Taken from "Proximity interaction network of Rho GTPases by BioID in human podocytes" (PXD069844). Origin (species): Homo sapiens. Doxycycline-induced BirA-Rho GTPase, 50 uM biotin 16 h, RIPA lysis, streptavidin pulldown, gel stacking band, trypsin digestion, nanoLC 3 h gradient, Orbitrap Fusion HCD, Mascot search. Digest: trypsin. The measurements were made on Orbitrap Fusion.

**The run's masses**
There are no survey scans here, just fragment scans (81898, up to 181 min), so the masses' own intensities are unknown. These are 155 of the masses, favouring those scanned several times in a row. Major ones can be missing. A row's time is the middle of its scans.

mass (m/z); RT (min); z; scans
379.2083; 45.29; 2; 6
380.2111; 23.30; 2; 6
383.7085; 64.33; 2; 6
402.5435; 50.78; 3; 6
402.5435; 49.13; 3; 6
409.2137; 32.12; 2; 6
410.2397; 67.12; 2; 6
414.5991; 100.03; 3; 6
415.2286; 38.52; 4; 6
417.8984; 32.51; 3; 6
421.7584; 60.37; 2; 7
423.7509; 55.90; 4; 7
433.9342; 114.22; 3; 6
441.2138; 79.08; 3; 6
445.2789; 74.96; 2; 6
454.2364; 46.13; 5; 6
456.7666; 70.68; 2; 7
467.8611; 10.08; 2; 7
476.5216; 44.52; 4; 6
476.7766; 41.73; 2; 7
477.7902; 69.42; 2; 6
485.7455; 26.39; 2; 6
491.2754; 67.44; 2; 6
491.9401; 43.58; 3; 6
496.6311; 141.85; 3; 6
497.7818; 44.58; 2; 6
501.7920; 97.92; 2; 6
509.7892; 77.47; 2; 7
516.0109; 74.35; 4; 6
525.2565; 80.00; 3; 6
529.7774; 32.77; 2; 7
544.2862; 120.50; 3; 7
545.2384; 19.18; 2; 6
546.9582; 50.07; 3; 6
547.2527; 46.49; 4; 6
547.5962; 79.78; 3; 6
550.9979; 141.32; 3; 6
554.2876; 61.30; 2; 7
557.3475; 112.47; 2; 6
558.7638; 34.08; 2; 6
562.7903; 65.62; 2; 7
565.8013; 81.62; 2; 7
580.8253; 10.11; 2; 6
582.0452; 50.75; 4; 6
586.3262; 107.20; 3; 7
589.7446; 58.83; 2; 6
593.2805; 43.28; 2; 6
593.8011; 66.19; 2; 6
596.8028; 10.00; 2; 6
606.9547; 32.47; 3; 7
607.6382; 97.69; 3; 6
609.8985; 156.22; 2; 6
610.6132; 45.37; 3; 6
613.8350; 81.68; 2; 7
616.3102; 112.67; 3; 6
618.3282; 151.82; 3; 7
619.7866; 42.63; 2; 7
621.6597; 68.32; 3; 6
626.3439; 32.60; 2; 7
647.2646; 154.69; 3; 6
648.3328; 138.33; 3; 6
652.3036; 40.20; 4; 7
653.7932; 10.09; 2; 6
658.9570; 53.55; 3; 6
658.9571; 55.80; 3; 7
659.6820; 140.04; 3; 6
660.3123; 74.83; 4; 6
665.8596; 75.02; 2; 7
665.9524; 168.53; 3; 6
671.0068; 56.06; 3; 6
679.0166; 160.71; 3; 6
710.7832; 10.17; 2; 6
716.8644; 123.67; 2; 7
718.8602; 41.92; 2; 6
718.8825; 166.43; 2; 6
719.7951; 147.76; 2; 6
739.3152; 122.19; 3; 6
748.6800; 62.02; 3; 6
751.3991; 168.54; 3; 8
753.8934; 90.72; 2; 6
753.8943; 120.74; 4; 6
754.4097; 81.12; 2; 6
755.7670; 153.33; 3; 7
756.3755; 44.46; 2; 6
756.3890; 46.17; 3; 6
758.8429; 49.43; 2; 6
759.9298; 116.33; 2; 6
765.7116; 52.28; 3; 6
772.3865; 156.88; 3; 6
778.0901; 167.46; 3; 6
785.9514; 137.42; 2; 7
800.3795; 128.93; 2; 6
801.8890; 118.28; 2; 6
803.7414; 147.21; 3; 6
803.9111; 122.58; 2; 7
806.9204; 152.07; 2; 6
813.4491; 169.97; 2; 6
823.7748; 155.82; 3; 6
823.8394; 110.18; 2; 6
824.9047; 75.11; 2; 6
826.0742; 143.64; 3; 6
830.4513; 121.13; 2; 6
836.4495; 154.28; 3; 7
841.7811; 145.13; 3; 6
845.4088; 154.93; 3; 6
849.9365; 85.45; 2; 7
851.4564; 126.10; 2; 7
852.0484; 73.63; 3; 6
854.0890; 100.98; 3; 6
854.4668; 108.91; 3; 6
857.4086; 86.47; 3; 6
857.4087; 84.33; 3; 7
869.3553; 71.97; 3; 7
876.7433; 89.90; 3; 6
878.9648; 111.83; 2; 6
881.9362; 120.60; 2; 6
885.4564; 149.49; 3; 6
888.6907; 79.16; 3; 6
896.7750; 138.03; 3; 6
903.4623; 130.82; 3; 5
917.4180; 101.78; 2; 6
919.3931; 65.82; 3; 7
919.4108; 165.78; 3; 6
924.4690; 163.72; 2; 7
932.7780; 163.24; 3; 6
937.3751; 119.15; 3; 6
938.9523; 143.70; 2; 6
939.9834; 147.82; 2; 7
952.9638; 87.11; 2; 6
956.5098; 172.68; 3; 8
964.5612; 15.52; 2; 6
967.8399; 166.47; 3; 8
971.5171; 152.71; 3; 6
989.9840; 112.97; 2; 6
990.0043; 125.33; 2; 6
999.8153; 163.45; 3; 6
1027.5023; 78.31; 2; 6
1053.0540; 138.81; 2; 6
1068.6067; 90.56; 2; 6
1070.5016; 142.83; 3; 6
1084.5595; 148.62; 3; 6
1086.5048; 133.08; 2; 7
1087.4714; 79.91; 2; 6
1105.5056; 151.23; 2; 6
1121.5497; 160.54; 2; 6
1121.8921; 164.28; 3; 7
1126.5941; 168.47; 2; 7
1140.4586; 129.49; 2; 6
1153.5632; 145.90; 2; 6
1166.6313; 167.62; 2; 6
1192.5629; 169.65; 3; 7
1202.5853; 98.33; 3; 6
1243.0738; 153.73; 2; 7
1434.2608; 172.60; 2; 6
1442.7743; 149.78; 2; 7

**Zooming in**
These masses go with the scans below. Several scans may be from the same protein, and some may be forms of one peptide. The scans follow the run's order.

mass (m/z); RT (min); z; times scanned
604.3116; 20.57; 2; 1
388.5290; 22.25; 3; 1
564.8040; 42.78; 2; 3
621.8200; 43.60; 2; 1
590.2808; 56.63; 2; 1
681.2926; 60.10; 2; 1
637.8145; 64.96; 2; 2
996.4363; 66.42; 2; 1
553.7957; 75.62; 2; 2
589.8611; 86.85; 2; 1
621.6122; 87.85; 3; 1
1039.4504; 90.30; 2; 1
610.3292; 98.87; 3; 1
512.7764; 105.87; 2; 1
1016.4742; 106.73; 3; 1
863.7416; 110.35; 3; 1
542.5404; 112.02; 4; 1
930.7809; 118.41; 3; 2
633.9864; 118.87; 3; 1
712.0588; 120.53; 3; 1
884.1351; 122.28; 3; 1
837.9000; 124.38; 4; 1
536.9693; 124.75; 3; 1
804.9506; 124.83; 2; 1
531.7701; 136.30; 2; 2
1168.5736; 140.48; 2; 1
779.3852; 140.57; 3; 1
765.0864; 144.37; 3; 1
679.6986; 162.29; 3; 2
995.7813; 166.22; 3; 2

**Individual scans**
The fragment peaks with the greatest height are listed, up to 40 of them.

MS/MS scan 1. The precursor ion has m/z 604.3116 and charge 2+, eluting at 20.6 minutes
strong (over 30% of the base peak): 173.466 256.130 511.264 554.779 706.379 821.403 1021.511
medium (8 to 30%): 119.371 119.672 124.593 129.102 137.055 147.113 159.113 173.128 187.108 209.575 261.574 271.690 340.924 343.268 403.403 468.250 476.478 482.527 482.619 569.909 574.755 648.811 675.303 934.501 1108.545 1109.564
Candidate sequences:
- VSSIDSSEQKK (0.99)
Protein: Rho GTPase-activating protein 12 (ARHGAP12, Q8IWW6)
Annotated peaks:
821.403,y7
554.779,y10²⁺
1021.511,y9
511.264,y9²⁺
706.379,y6
256.130,b3-H2O
187.108,b2
129.102,y1-H2O
1108.545,y10
934.501,y8
147.113,y1
159.113,a2

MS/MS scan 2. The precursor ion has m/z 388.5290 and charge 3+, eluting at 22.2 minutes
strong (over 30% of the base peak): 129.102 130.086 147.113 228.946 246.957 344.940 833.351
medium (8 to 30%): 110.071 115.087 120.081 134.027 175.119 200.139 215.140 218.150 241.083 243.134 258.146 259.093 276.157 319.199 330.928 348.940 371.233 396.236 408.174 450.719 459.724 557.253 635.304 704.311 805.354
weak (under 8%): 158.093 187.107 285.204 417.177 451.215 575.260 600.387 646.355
Candidate sequences:
- RKC(cm)EEEIAK (0.99)
Protein: Kinesin-1 heavy chain (KIF5B, P33176)
Annotated peaks:
129.102,y1-H2O
147.113,y1
130.086,y1-NH3
833.351,b6
218.150,y2
704.311,b5
805.354,a6
408.174,b6-H2O²⁺
557.253,b4-H2O
200.139,y2-H2O
285.204,b2
575.260,b4
417.177,b6²⁺

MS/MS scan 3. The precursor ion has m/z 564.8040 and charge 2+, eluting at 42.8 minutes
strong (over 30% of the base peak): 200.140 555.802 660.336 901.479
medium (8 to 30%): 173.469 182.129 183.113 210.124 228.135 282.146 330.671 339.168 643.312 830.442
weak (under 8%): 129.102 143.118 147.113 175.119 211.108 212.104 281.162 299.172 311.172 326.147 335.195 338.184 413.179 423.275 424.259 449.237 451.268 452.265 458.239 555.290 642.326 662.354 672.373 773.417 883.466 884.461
Candidate sequences:
- QVAGLPNNSTK (0.99)
Protein: Rho GTPase-activating protein 12 (ARHGAP12, Q8IWW6)
Annotated peaks:
660.336,y6
901.479,y9
555.802,parent-H2O²⁺
200.140,a2
339.168,b4-NH3
282.146,y5²⁺
830.442,y8
210.124,b2-H2O
228.135,b2
643.312,y6-NH3
330.671,y6²⁺
451.268,b5-H2O
129.102,y1-H2O
773.417,y7
642.326,y6-H2O
338.184,b4-H2O
147.113,y1
281.162,b3-H2O
326.147,internal-PNN
449.237,y4
299.172,b3
335.195,y3
212.104,internal-PN
211.108,b2-NH3
413.179,internal-PNNS
883.466,y9-H2O

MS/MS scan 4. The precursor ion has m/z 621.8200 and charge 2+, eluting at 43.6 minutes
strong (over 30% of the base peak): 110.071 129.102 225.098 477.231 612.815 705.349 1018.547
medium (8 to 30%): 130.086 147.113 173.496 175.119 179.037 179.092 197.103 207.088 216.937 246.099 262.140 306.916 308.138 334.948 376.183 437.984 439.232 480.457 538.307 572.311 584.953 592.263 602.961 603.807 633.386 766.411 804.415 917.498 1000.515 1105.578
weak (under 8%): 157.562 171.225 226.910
Candidate sequences:
- HSTIVLDTNDK (0.99)
Protein: Rho GTPase-activating protein 12 (ARHGAP12, Q8IWW6)
Annotated peaks:
110.071,imm(H)
225.098,b2
612.815,parent-H2O²⁺
1018.547,y9
477.231,y4
705.349,y6
129.102,y1-H2O
1105.578,y10
804.415,y7
207.088,b2-H2O
917.498,y8
592.263,y5
262.140,y2
130.086,y1-NH3
147.113,y1
766.411,b7
538.307,b5
376.183,y3
197.103,a2
308.138,b3-H2O
439.232,b4

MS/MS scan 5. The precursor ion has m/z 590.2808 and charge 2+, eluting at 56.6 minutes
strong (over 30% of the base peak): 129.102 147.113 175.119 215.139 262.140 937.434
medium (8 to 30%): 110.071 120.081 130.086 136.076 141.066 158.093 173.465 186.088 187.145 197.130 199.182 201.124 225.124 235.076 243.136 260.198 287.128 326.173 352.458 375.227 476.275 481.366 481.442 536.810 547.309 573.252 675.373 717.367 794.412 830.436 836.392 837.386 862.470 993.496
Candidate sequences:
- EITC(cm)QATIDK (0.99)
Protein: Rho guanine nucleotide exchange factor 26 (ARHGEF26, Q96DR7)
Annotated peaks:
215.139,a2
129.102,y1-H2O
937.434,y8
147.113,y1
262.140,y2
547.309,y5
836.392,y7
326.173,b3-H2O
375.227,y3
476.275,y4
130.086,y1-NH3
675.373,y6
243.136,b2
225.124,b2-H2O

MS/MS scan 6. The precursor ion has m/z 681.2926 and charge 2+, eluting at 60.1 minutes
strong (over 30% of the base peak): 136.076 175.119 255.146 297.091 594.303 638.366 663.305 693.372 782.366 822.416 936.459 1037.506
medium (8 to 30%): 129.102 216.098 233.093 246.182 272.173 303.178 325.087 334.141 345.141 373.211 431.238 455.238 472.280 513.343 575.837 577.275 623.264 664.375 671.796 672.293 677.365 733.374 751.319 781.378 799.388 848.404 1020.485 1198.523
Candidate sequences:
- YC(cm)TNEVYQQR (0.99)
Protein: Rho guanine nucleotide exchange factor 26 (ARHGEF26, Q96DR7)
Annotated peaks:
594.303,y4
297.091,a2
1037.506,y8
693.372,y5
136.076,imm(Y)
936.459,y7
175.119,y1
822.416,y6
325.087,b2
431.238,y3
1198.523,y9
303.178,y2
672.293,parent-H2O²⁺
216.098,internal-TN
577.275,y4-NH3
1020.485,y8-NH3
345.141,internal-TNE

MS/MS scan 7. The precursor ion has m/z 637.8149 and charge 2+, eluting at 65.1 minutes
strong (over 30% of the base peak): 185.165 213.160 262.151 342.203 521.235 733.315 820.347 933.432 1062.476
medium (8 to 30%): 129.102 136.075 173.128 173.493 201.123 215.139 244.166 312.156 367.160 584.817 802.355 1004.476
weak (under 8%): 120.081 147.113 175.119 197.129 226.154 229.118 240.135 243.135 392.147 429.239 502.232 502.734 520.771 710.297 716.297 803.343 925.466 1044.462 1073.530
Candidate sequences:
- LVELSPDGSDSR (0.99)
Protein: Isoform 2 of Afadin (AFDN, P55196-1) (or a close relative)
Annotated peaks:
733.315,y7
820.347,y8
185.165,a2
1062.476,y10
213.160,b2
933.432,y9
342.203,b3
521.235,y5
262.151,y2
173.128,internal-LS-CO
367.160,y7²⁺
201.123,internal-LS
215.139,internal-EL-CO
175.119,y1
1044.462,y10-H2O
243.135,internal-EL
229.118,internal-VE
429.239,internal-VELS

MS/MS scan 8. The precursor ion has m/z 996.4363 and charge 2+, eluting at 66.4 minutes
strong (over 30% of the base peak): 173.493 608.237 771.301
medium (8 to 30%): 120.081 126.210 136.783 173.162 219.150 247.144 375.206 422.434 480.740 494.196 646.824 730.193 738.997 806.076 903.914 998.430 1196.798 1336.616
Candidate sequences:
- VFQSSTSQEQVYNDC(cm)AK (0.90)
Protein: Kinesin-1 heavy chain (KIF5B, P33176)
Annotated peaks:
771.301,y6
608.237,y5
998.430,y8
494.196,y4
375.206,b3
247.144,b2
219.150,a2
120.081,imm(F)

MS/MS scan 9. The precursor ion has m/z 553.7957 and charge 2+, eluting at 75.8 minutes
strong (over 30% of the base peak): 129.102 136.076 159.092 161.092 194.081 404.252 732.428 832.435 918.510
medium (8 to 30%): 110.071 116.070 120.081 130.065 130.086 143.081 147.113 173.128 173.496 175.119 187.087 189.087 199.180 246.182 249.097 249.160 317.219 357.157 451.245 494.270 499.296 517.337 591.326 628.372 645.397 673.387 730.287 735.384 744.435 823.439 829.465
Candidate sequences:
- STWSQLSAVK (0.99)
Protein: Rho guanine nucleotide exchange factor 26 (ARHGEF26, Q96DR7)
Annotated peaks:
732.428,y7
159.092,imm(W)
918.510,y8
161.092,a2
404.252,y4
129.102,y1-H2O
189.087,b2
147.113,y1
517.337,y5
451.245,y8-NH3²⁺
645.397,y6
130.086,y1-NH3
317.219,y3
628.372,y6-NH3
246.182,y2
357.157,b3-H2O

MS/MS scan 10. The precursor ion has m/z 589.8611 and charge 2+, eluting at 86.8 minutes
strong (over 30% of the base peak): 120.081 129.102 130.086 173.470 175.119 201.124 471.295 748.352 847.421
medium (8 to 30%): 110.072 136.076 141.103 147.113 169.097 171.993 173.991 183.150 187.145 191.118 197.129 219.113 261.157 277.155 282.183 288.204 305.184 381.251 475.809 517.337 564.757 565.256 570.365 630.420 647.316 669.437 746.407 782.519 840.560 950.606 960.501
Candidate sequences:
- VEPALVVPINK (0.99)
Protein: Rhotekin-2 (RTKN2, Q8IZC4)
Annotated peaks:
130.086,y1-NH3
129.102,y1-H2O
471.295,y4
201.124,a2
147.113,y1
570.365,y5
475.809,y9²⁺
782.519,y7
282.183,internal-PAL
381.251,internal-PALV
261.157,y2
950.606,y9
669.437,y6

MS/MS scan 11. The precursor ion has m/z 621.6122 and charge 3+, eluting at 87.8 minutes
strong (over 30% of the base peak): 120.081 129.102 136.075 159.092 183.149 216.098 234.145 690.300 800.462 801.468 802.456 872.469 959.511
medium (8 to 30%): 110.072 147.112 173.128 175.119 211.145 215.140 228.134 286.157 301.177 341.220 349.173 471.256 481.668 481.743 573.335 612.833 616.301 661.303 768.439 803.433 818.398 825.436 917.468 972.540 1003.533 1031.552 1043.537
Candidate sequences:
- TNDDWWQVKPDEN(deam)SK (0.99)
Protein: Rho GTPase-activating protein 12 (ARHGAP12, Q8IWW6)
Annotated peaks:
129.102,y1-H2O
234.145,y2
159.092,imm(W)
690.300,y6
216.098,b2
147.112,y1
349.173,y3
616.301,y10²⁺
818.398,y7
917.468,y8

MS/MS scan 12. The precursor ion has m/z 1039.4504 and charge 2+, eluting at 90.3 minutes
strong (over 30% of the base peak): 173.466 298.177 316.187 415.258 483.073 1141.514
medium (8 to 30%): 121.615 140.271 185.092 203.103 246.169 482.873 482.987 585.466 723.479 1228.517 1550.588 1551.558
Candidate sequences:
- TTIVIC(cm)C(cm)SPSSYNESETK (0.90)
Protein: Kinesin-1 heavy chain (KIF5B, P33176)
Annotated peaks:
298.177,b3-H2O
415.258,b4
316.187,b3
1141.514,y10
1228.517,y11
1550.588,y13
185.092,b2-H2O
203.103,b2

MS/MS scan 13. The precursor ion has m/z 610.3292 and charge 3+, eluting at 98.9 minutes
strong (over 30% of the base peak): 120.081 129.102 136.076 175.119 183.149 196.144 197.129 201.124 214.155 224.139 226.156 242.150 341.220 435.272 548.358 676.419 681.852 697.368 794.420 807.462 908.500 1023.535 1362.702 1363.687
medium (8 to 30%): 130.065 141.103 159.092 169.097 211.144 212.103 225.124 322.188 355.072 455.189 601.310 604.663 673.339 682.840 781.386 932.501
Candidate sequences:
- QLPKPNQDTMQILFR (0.99)
Protein: Rho GTPase-activating protein 12 (ARHGAP12, Q8IWW6)
Annotated peaks:
214.155,a2
676.419,y5
548.358,y4
175.119,y1
435.272,y3
183.149,internal-LP-CO
120.081,imm(F)
794.420,y13²⁺
226.156,internal-PK
681.852,y11²⁺
242.150,b2
1362.702,y11
807.462,y6
908.500,y7
1023.535,y8
224.139,b2-H2O
211.144,internal-LP
673.339,y11-NH3²⁺
604.663,parent-NH3³⁺
225.124,b2-NH3
455.189,internal-PNQD
212.103,internal-PN
322.188,y2

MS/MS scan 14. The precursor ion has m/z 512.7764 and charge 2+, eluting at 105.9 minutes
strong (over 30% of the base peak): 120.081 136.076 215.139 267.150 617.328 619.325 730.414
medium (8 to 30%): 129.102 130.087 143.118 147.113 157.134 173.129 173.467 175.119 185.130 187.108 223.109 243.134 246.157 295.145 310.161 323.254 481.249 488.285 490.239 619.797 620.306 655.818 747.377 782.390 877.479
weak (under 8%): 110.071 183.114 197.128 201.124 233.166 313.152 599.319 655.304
Candidate sequences:
- FFIELEAR (0.99)
Protein: Rho guanine nucleotide exchange factor 26 (ARHGEF26, Q96DR7)
Annotated peaks:
120.081,imm(F)
730.414,y6
267.150,a2
617.328,y5
215.139,internal-IE-CO
488.285,y4
295.145,b2
175.119,y1
246.157,y2
243.134,internal-IE
877.479,y7
599.319,y5-H2O

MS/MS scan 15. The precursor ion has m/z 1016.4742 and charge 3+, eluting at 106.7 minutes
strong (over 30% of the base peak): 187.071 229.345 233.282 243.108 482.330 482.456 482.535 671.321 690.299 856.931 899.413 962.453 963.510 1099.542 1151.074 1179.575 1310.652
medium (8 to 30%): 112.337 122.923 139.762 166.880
Candidate sequences:
- DANQNFGPSYNQGQTVNLSLDLTHNN(deam)GK (0.50)
- DANQNFGPSYNQGQTVNLSLDLTHN(deam)NGK (0.10)
- something else (0.40)
Protein: Rho GTPase-activating protein 12 (ARHGAP12, Q8IWW6), if the peptide is right
Annotated peaks (first sequence):
1179.575,y22²⁺
1099.542,y10
899.413,y8
1151.074,y21²⁺
671.321,y6
187.071,b2

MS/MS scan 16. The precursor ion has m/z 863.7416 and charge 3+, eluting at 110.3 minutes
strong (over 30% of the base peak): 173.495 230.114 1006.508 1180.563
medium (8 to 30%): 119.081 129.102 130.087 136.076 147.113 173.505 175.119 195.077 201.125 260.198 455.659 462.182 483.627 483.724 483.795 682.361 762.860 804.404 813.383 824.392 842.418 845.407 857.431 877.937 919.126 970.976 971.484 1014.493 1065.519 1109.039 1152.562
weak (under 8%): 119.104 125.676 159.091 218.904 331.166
Candidate sequences: unidentified

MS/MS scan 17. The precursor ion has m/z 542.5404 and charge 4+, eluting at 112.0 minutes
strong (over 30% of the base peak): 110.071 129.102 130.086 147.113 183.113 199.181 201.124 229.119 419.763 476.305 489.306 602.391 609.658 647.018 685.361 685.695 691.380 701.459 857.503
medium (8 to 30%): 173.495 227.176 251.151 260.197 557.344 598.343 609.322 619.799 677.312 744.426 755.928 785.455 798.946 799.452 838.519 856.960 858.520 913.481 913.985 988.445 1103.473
Candidate sequences:
- LDLNDSKWEDIHVITGALK (0.99)
Protein: Rho GTPase-activating protein 12 (ARHGAP12, Q8IWW6)
Annotated peaks:
201.124,a2
701.459,y7
685.695,y18³⁺ isotope
602.391,y6
476.305,y9²⁺
419.763,y8²⁺
129.102,y1-H2O
229.119,b2
110.071,imm(H)
685.361,y18³⁺
647.018,y17³⁺
147.113,y1
691.380,y12²⁺
609.658,y16³⁺ isotope
489.306,y5
130.086,y1-NH3
838.519,y8
251.151,internal-IH
799.452,y14²⁺ isotope
609.322,y16³⁺
913.985,y16²⁺ isotope
798.946,y14²⁺
260.197,y2
913.481,y16²⁺
598.343,y11²⁺

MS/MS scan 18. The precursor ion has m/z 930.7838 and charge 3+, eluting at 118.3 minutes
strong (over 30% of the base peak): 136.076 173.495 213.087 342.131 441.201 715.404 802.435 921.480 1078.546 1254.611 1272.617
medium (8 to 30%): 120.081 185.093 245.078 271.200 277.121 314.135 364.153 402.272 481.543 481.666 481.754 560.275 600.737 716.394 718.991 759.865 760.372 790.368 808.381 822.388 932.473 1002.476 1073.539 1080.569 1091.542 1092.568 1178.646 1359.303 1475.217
Candidate sequences:
- EGILHEELSTYPDEVFESPSEAALK (0.90)
Protein: Inactive rhomboid protein 1 (RHBDF1, Q96CC6)
Annotated peaks:
1078.546,y10
342.131,internal-PDE
802.435,y8
715.404,y7
136.076,imm(Y)
921.480,b8
1254.611,b11-H2O
213.087,internal-PD
1272.617,b11
441.201,internal-PDEV
1091.542,b10-H2O
277.121,internal-FE
120.081,imm(F)
364.153,internal-FES
808.381,b7
790.368,b7-H2O
760.372,y14²⁺ isotope
759.865,y14²⁺
314.135,internal-ESP
402.272,y4
185.093,internal-SP
245.078,internal-DE

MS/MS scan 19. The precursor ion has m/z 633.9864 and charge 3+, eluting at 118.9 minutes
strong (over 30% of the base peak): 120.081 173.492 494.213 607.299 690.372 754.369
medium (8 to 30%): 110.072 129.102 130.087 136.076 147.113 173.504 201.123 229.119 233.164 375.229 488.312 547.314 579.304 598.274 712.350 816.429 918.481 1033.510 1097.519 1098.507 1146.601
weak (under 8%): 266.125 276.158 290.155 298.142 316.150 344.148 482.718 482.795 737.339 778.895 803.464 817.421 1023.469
Candidate sequences:
- HQNNIFIDDISDIVEK (0.99)
Protein: Rho guanine nucleotide exchange factor 26 (ARHGEF26, Q96DR7)
Annotated peaks:
607.299,b5
120.081,imm(F)
494.213,b4
754.369,b6
690.372,y6
1033.510,y9
129.102,y1-H2O
918.481,y8
201.123,internal-IS
147.113,y1
579.304,a5
488.312,y4
1146.601,y10
1097.519,b9
110.072,imm(H)
229.119,internal-ID
130.087,y1-NH3
375.229,y3
316.150,internal-DIS
266.125,b2
803.464,y7
298.142,internal-DIS-H2O
737.339,b6-NH3
276.158,y2
344.148,internal-IDD

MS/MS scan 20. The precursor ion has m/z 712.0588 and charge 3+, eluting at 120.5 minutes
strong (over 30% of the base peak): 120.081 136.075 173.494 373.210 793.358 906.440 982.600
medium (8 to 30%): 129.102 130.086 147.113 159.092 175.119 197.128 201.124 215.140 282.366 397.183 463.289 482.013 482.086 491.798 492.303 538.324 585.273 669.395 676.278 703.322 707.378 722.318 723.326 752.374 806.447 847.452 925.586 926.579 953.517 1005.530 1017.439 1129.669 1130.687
Candidate sequences:
- M(ox)T(-h2o)YQSIAIVFGPTLLKPEK (0.20)
- M(ox)TYQS(-h2o)IAIVFGPTLLKPEK (0.15)
- something else (0.65)
Protein: Rho GTPase-activating protein 12 (ARHGAP12, Q8IWW6), if the peptide is right
Annotated peaks (first sequence):
373.210,y3
793.358,b7
906.440,b8
136.075,imm(Y)
982.600,y9
120.081,imm(F)
129.102,y1-H2O
1129.669,y10
147.113,y1
463.289,y8²⁺
197.128,internal-TL-H2O
201.124,internal-SI
925.586,y8
722.318,b6
215.140,internal-TL
492.303,y9²⁺ isotope
130.086,y1-NH3
491.798,y9²⁺

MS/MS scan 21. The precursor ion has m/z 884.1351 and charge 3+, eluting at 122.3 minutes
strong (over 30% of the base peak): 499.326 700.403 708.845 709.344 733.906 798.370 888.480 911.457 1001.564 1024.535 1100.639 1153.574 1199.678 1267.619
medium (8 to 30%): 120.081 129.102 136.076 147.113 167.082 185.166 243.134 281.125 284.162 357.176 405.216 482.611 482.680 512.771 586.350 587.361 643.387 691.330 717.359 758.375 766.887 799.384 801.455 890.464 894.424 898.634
Candidate sequences:
- LPSQENELLENPSVVLSTNSPAALK (0.99)
Protein: Rho guanine nucleotide exchange factor 26 (ARHGEF26, Q96DR7)
Annotated peaks:
888.480,y9
1001.564,y10
911.457,b8
1100.639,y11
1153.574,b10
1024.535,b9
499.326,y5
798.370,b7
1267.619,b11
700.403,y7
801.455,y8
586.350,y6
147.113,y1
284.162,internal-PSV
129.102,y1-H2O
243.134,internal-EL
357.176,internal-NEL
894.424,b8-NH3

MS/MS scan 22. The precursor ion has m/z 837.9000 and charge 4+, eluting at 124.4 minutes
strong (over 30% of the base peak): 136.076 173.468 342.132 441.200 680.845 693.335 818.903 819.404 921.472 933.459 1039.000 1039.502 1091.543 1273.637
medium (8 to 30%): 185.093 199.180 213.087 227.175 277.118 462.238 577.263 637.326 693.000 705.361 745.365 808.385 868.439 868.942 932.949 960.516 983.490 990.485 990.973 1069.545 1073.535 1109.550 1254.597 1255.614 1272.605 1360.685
Compared with scan 18, the neutral mass is about 558.24 Da heavier. The peaks in common include that scan's b7, b8 and b11. Shifted by that mass, divided by the ion's charge: scan 18's y4 to 960.516 (y8 here), y7 to 1273.637 (y11 here), y8 to 1360.685 (y12 here), y14²⁺ to 1039.000 (y18²⁺ here).
Candidate sequences:
- EGILHEELSTYPDEVFESPSEAALKDWEK (0.99)
Protein: Inactive rhomboid protein 1 (RHBDF1, Q96CC6)
Annotated peaks:
136.076,imm(Y)
1039.502,y18²⁺ isotope
819.404,y14²⁺ isotope
342.132,internal-PDE
1039.000,y18²⁺
818.903,y14²⁺
693.335,y18³⁺ isotope
1273.637,y11
1091.543,b10-H2O
680.845,y12²⁺
921.472,b8
441.200,internal-PDEV
933.459,y16²⁺ isotope
868.942,y15²⁺ isotope
637.326,y11²⁺
213.087,internal-PD
808.385,b7
745.365,y13²⁺
990.485,b9-H2O
868.439,y15²⁺
693.000,y18³⁺
227.175,internal-IL
462.238,y3
577.263,y4
277.118,internal-FE
932.949,y16²⁺
960.516,y8
705.361,y5
1109.550,b10
1272.605,b11
1254.597,b11-H2O
1360.685,y12
199.180,internal-IL-CO
185.093,internal-SP

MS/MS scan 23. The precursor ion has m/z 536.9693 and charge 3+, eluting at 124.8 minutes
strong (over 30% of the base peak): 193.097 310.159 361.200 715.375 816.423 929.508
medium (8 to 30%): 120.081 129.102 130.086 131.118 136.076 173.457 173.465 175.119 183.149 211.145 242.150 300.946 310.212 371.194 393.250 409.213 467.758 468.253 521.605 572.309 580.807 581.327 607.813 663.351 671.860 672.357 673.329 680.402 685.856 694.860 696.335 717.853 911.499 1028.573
Candidate sequences:
- LQEPIVLTK(bio)WR (0.90)
Protein: Rho GTPase-activating protein 12 (ARHGAP12, Q8IWW6)
Annotated peaks:
816.423,y4
361.200,y2
929.508,y5
715.375,y3
680.402,b6
242.150,b2
581.327,b5
371.194,b3
183.149,internal-PI-CO
175.119,y1
211.145,internal-PI
911.499,y5-H2O
1028.573,y6
310.212,internal-PIV
468.253,b4

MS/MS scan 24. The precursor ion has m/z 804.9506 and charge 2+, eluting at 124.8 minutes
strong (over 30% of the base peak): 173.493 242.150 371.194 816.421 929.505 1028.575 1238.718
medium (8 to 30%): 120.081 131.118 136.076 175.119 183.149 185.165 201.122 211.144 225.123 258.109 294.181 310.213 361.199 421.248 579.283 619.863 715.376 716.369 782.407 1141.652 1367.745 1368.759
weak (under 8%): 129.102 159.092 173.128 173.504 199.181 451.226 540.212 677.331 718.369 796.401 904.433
The same neutral mass as scan 23, at another charge and at about the same time. Recurring here: that scan's b2, b3, y1, y2, y3, y4, y5 and y6.
Candidate sequences:
- LQEPIVLTK(bio)WR (0.90)
Protein: Rho GTPase-activating protein 12 (ARHGAP12, Q8IWW6)
Annotated peaks:
242.150,b2
1238.718,y8
816.421,y4
929.505,y5
1028.575,y6
371.194,b3
1368.759,y9 isotope
619.863,y8²⁺
183.149,internal-PI-CO
361.199,y2
310.213,internal-PIV
1367.745,y9
211.144,internal-PI
225.123,b2-NH3
175.119,y1
258.109,internal-QE
715.376,y3
1141.652,y7
159.092,imm(W)

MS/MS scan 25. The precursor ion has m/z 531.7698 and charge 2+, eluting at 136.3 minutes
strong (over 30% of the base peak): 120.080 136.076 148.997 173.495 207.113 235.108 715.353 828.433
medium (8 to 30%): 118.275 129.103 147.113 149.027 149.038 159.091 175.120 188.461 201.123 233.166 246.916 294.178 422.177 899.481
Candidate sequences:
- YAIFC(cm)LFK (0.99)
Protein: Rhotekin-2 (RTKN2, Q8IZC4)
Annotated peaks:
136.076,imm(Y)
207.113,a2
120.080,imm(F)
828.433,y6
715.353,y5
235.108,b2
422.177,internal-IFC(cm)
899.481,y7
129.103,y1-H2O
294.178,y2
147.113,y1

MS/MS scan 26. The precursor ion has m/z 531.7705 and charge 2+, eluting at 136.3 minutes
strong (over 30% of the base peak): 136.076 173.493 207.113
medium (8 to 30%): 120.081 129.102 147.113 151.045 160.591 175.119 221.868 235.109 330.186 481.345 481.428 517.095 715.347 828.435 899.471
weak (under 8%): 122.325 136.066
The same precursor as scan 25 and at about the same time. Recurring here: that scan's b2, y1, y5, y6 and y7.
Candidate sequences:
- YAIFC(cm)LFK (0.99)
Protein: Rhotekin-2 (RTKN2, Q8IZC4)
Annotated peaks:
136.076,imm(Y)
207.113,a2
120.081,imm(F)
715.347,y5
828.435,y6
235.109,b2
129.102,y1-H2O
330.186,b3-H2O
899.471,y7
147.113,y1

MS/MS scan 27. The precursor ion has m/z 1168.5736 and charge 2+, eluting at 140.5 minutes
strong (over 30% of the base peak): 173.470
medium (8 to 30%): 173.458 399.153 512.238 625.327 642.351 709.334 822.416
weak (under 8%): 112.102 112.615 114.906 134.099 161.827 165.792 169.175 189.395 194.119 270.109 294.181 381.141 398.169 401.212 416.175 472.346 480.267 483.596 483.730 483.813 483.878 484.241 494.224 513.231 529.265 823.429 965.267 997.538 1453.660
Candidate sequences:
- QGTELLIQSDNDTVINDWFK (0.90)
Protein: Rho GTPase-activating protein 12 (ARHGAP12, Q8IWW6)
Annotated peaks:
512.238,b5-NH3
399.153,b4-NH3
625.327,b6-NH3
709.334,y5
822.416,y6
642.351,b6
480.267,y3
1453.660,y12
529.265,b5
398.169,b4-H2O
270.109,b3-NH3
294.181,y2
416.175,b4

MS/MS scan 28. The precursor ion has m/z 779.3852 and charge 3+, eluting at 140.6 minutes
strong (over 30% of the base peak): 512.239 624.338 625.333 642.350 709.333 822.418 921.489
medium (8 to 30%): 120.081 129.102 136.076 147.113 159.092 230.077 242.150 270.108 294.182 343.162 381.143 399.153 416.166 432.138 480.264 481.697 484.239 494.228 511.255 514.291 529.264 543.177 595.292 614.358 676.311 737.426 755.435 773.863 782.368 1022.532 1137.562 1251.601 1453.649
The same neutral mass as scan 27, at another charge and at about the same time. The peaks in common include that scan's b5, b6, y2, y3, y5, y6 and y12.
Candidate sequences:
- QGTELLIQSDNDTVINDWFK (0.99)
Protein: Rho GTPase-activating protein 12 (ARHGAP12, Q8IWW6)
Annotated peaks:
822.418,y6
709.333,y5
921.489,y7
642.350,b6
512.239,b5-NH3
624.338,b6-H2O
294.182,y2
480.264,y3
1022.532,y8
399.153,b4-NH3
242.150,internal-IQ
595.292,y4
529.264,b5
147.113,y1
511.255,b5-H2O
755.435,b7
737.426,b7-H2O
1137.562,y9
270.108,b3-NH3
129.102,y1-H2O
159.092,imm(W)
432.138,internal-SDND
1453.649,y12
120.081,imm(F)
1251.601,y10
343.162,internal-IND
230.077,internal-DN
782.368,y13-H2O²⁺

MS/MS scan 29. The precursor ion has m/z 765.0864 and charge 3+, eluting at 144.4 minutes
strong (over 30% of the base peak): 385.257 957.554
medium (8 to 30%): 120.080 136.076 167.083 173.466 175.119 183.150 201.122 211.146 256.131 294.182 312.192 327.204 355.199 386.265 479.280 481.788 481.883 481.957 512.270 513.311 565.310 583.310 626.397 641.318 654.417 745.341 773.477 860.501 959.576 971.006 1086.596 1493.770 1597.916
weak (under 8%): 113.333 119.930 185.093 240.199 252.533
Candidate sequences:
- LDIPSAVPLTAEEPSFLQPLR (0.90)
Protein: Inactive rhomboid protein 1 (RHBDF1, Q96CC6)
Annotated peaks:
957.554,y8
385.257,y3
479.280,y8²⁺
120.080,imm(F)
626.397,y5
355.199,internal-PSAV
860.501,y7
641.318,internal-PLTAEE
1086.596,y9
175.119,y1
312.192,internal-PLT
256.131,internal-PSA
513.311,y4
183.150,internal-IP-CO
167.083,internal-PS-H2O
211.146,internal-IP
201.122,a2
294.182,internal-PLT-H2O
512.270,internal-PLTAE
185.093,internal-PS

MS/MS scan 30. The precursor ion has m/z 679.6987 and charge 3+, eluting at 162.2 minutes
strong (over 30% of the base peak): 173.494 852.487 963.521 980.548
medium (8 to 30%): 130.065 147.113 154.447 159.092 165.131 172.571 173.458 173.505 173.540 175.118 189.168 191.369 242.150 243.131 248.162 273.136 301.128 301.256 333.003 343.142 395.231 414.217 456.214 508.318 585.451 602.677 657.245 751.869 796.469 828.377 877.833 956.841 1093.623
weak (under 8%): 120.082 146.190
Candidate sequences:
- NWLSSWAVLQGSSLLFTK (0.99)
Protein: Rho GTPase-activating protein 12 (ARHGAP12, Q8IWW6)
Annotated peaks:
852.487,y8
963.521,y9-NH3
980.548,y9
414.217,b3
273.136,a2
395.231,y3
828.377,b7-NH3
301.128,b2
508.318,y4
159.092,imm(W)
242.150,internal-LQ
248.162,y2
1093.623,y10
147.113,y1
120.082,imm(F)

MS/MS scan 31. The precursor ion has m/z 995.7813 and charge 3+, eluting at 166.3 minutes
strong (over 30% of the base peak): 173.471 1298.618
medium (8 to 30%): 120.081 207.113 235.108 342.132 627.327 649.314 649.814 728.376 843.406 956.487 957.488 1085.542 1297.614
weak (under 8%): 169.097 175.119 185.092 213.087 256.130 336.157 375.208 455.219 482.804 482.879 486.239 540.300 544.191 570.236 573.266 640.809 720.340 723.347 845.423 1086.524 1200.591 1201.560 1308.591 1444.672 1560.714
Candidate sequences:
- SFTPASFLEEDTTDFPDELDTSFFAR (0.90)
Protein: Inactive rhomboid protein 1 (RHBDF1, Q96CC6)
Annotated peaks:
1298.618,y11 isotope
843.406,y7
1297.614,y11
120.081,imm(F)
728.376,y6
649.814,y11²⁺ isotope
207.113,a2
649.314,y11²⁺
235.108,b2
342.132,internal-PDE
957.488,y8 isotope
956.487,y8
627.327,y5
1085.542,y9
213.087,internal-PD
336.157,b3
256.130,internal-PAS
1444.672,y12
175.119,y1
455.219,internal-PDEL
540.300,y4
720.340,b7-H2O
185.092,internal-PD-CO
169.097,internal-PA
486.239,b5-H2O
573.266,b6-H2O

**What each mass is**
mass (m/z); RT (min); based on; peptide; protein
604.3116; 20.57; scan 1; VSSIDSSEQKK; ARHGAP12
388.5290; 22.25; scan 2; RKC(cm)EEEIAK; KIF5B
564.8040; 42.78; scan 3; QVAGLPNNSTK; ARHGAP12
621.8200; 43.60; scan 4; HSTIVLDTNDK; ARHGAP12
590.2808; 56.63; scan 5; EITC(cm)QATIDK; ARHGEF26
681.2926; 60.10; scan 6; YC(cm)TNEVYQQR; ARHGEF26
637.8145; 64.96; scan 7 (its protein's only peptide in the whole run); LVELSPDGSDSR; AFDN (or a close relative) (rests on one peptide)
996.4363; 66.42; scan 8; VFQSSTSQEQVYNDC(cm)AK; KIF5B
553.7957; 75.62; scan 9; STWSQLSAVK; ARHGEF26
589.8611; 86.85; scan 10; VEPALVVPINK; RTKN2
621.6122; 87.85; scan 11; TNDDWWQVKPDEN(deam)SK; ARHGAP12
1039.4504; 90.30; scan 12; TTIVIC(cm)C(cm)SPSSYNESETK; KIF5B
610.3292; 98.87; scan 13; QLPKPNQDTMQILFR; ARHGAP12
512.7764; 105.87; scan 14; FFIELEAR; ARHGEF26
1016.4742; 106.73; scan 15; DANQNFGPSYNQGQTVNLSLDLTHNN(deam)GK (only a guess); ARHGAP12, if the peptide is right
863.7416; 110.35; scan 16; unknown; -
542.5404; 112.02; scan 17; LDLNDSKWEDIHVITGALK; ARHGAP12
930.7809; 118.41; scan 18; EGILHEELSTYPDEVFESPSEAALK; RHBDF1
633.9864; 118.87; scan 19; HQNNIFIDDISDIVEK; ARHGEF26
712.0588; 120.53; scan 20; M(ox)T(-h2o)YQSIAIVFGPTLLKPEK (only a guess); ARHGAP12, if the peptide is right
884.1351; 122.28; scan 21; LPSQENELLENPSVVLSTNSPAALK; ARHGEF26
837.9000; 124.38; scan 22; EGILHEELSTYPDEVFESPSEAALKDWEK; RHBDF1
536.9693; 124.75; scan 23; LQEPIVLTK(bio)WR; ARHGAP12
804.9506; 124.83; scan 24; LQEPIVLTK(bio)WR; ARHGAP12
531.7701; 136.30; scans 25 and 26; YAIFC(cm)LFK; RTKN2
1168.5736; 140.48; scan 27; QGTELLIQSDNDTVINDWFK; ARHGAP12
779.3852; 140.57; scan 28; QGTELLIQSDNDTVINDWFK; ARHGAP12
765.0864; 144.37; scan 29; LDIPSAVPLTAEEPSFLQPLR; RHBDF1
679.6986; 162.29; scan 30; NWLSSWAVLQGSSLLFTK; ARHGAP12
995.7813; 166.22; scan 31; SFTPASFLEEDTTDFPDELDTSFFAR; RHBDF1

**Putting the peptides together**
- Scans 1, 3, 4, 11, 13, 17, 23, 24, 27, 28 and 30: 9 peptides of Rho GTPase-activating protein 12 (ARHGAP12, Q8IWW6). These scans cover residues 46-60, 83-93, 411-432, 485-502, 549-568, 615-625, 713-731 and 771-785 of its 846 residues. Scans 15 and 20 may belong here too.
- Scans 2, 8 and 12: 3 peptides of Kinesin-1 heavy chain (KIF5B, P33176). These scans cover residues 51-67, 296-313 and 419-427 of its 963 residues.
- Scans 5, 6, 9, 14, 19 and 21: 6 peptides of Rho guanine nucleotide exchange factor 26 (ARHGEF26, Q96DR7). These scans cover residues 220-244, 416-425, 497-520, 532-541 and 847-856 of its 871 residues.
- Scans 10, 25 and 26: 2 peptides of Rhotekin-2 (RTKN2, Q8IZC4). These scans cover residues 128-135 and 330-340 of its 609 residues.
- Scans 18, 22, 29 and 31: 4 peptides of Inactive rhomboid protein 1 (RHBDF1, Q96CC6). These scans cover residues 22-42 and 240-294 of its 855 residues.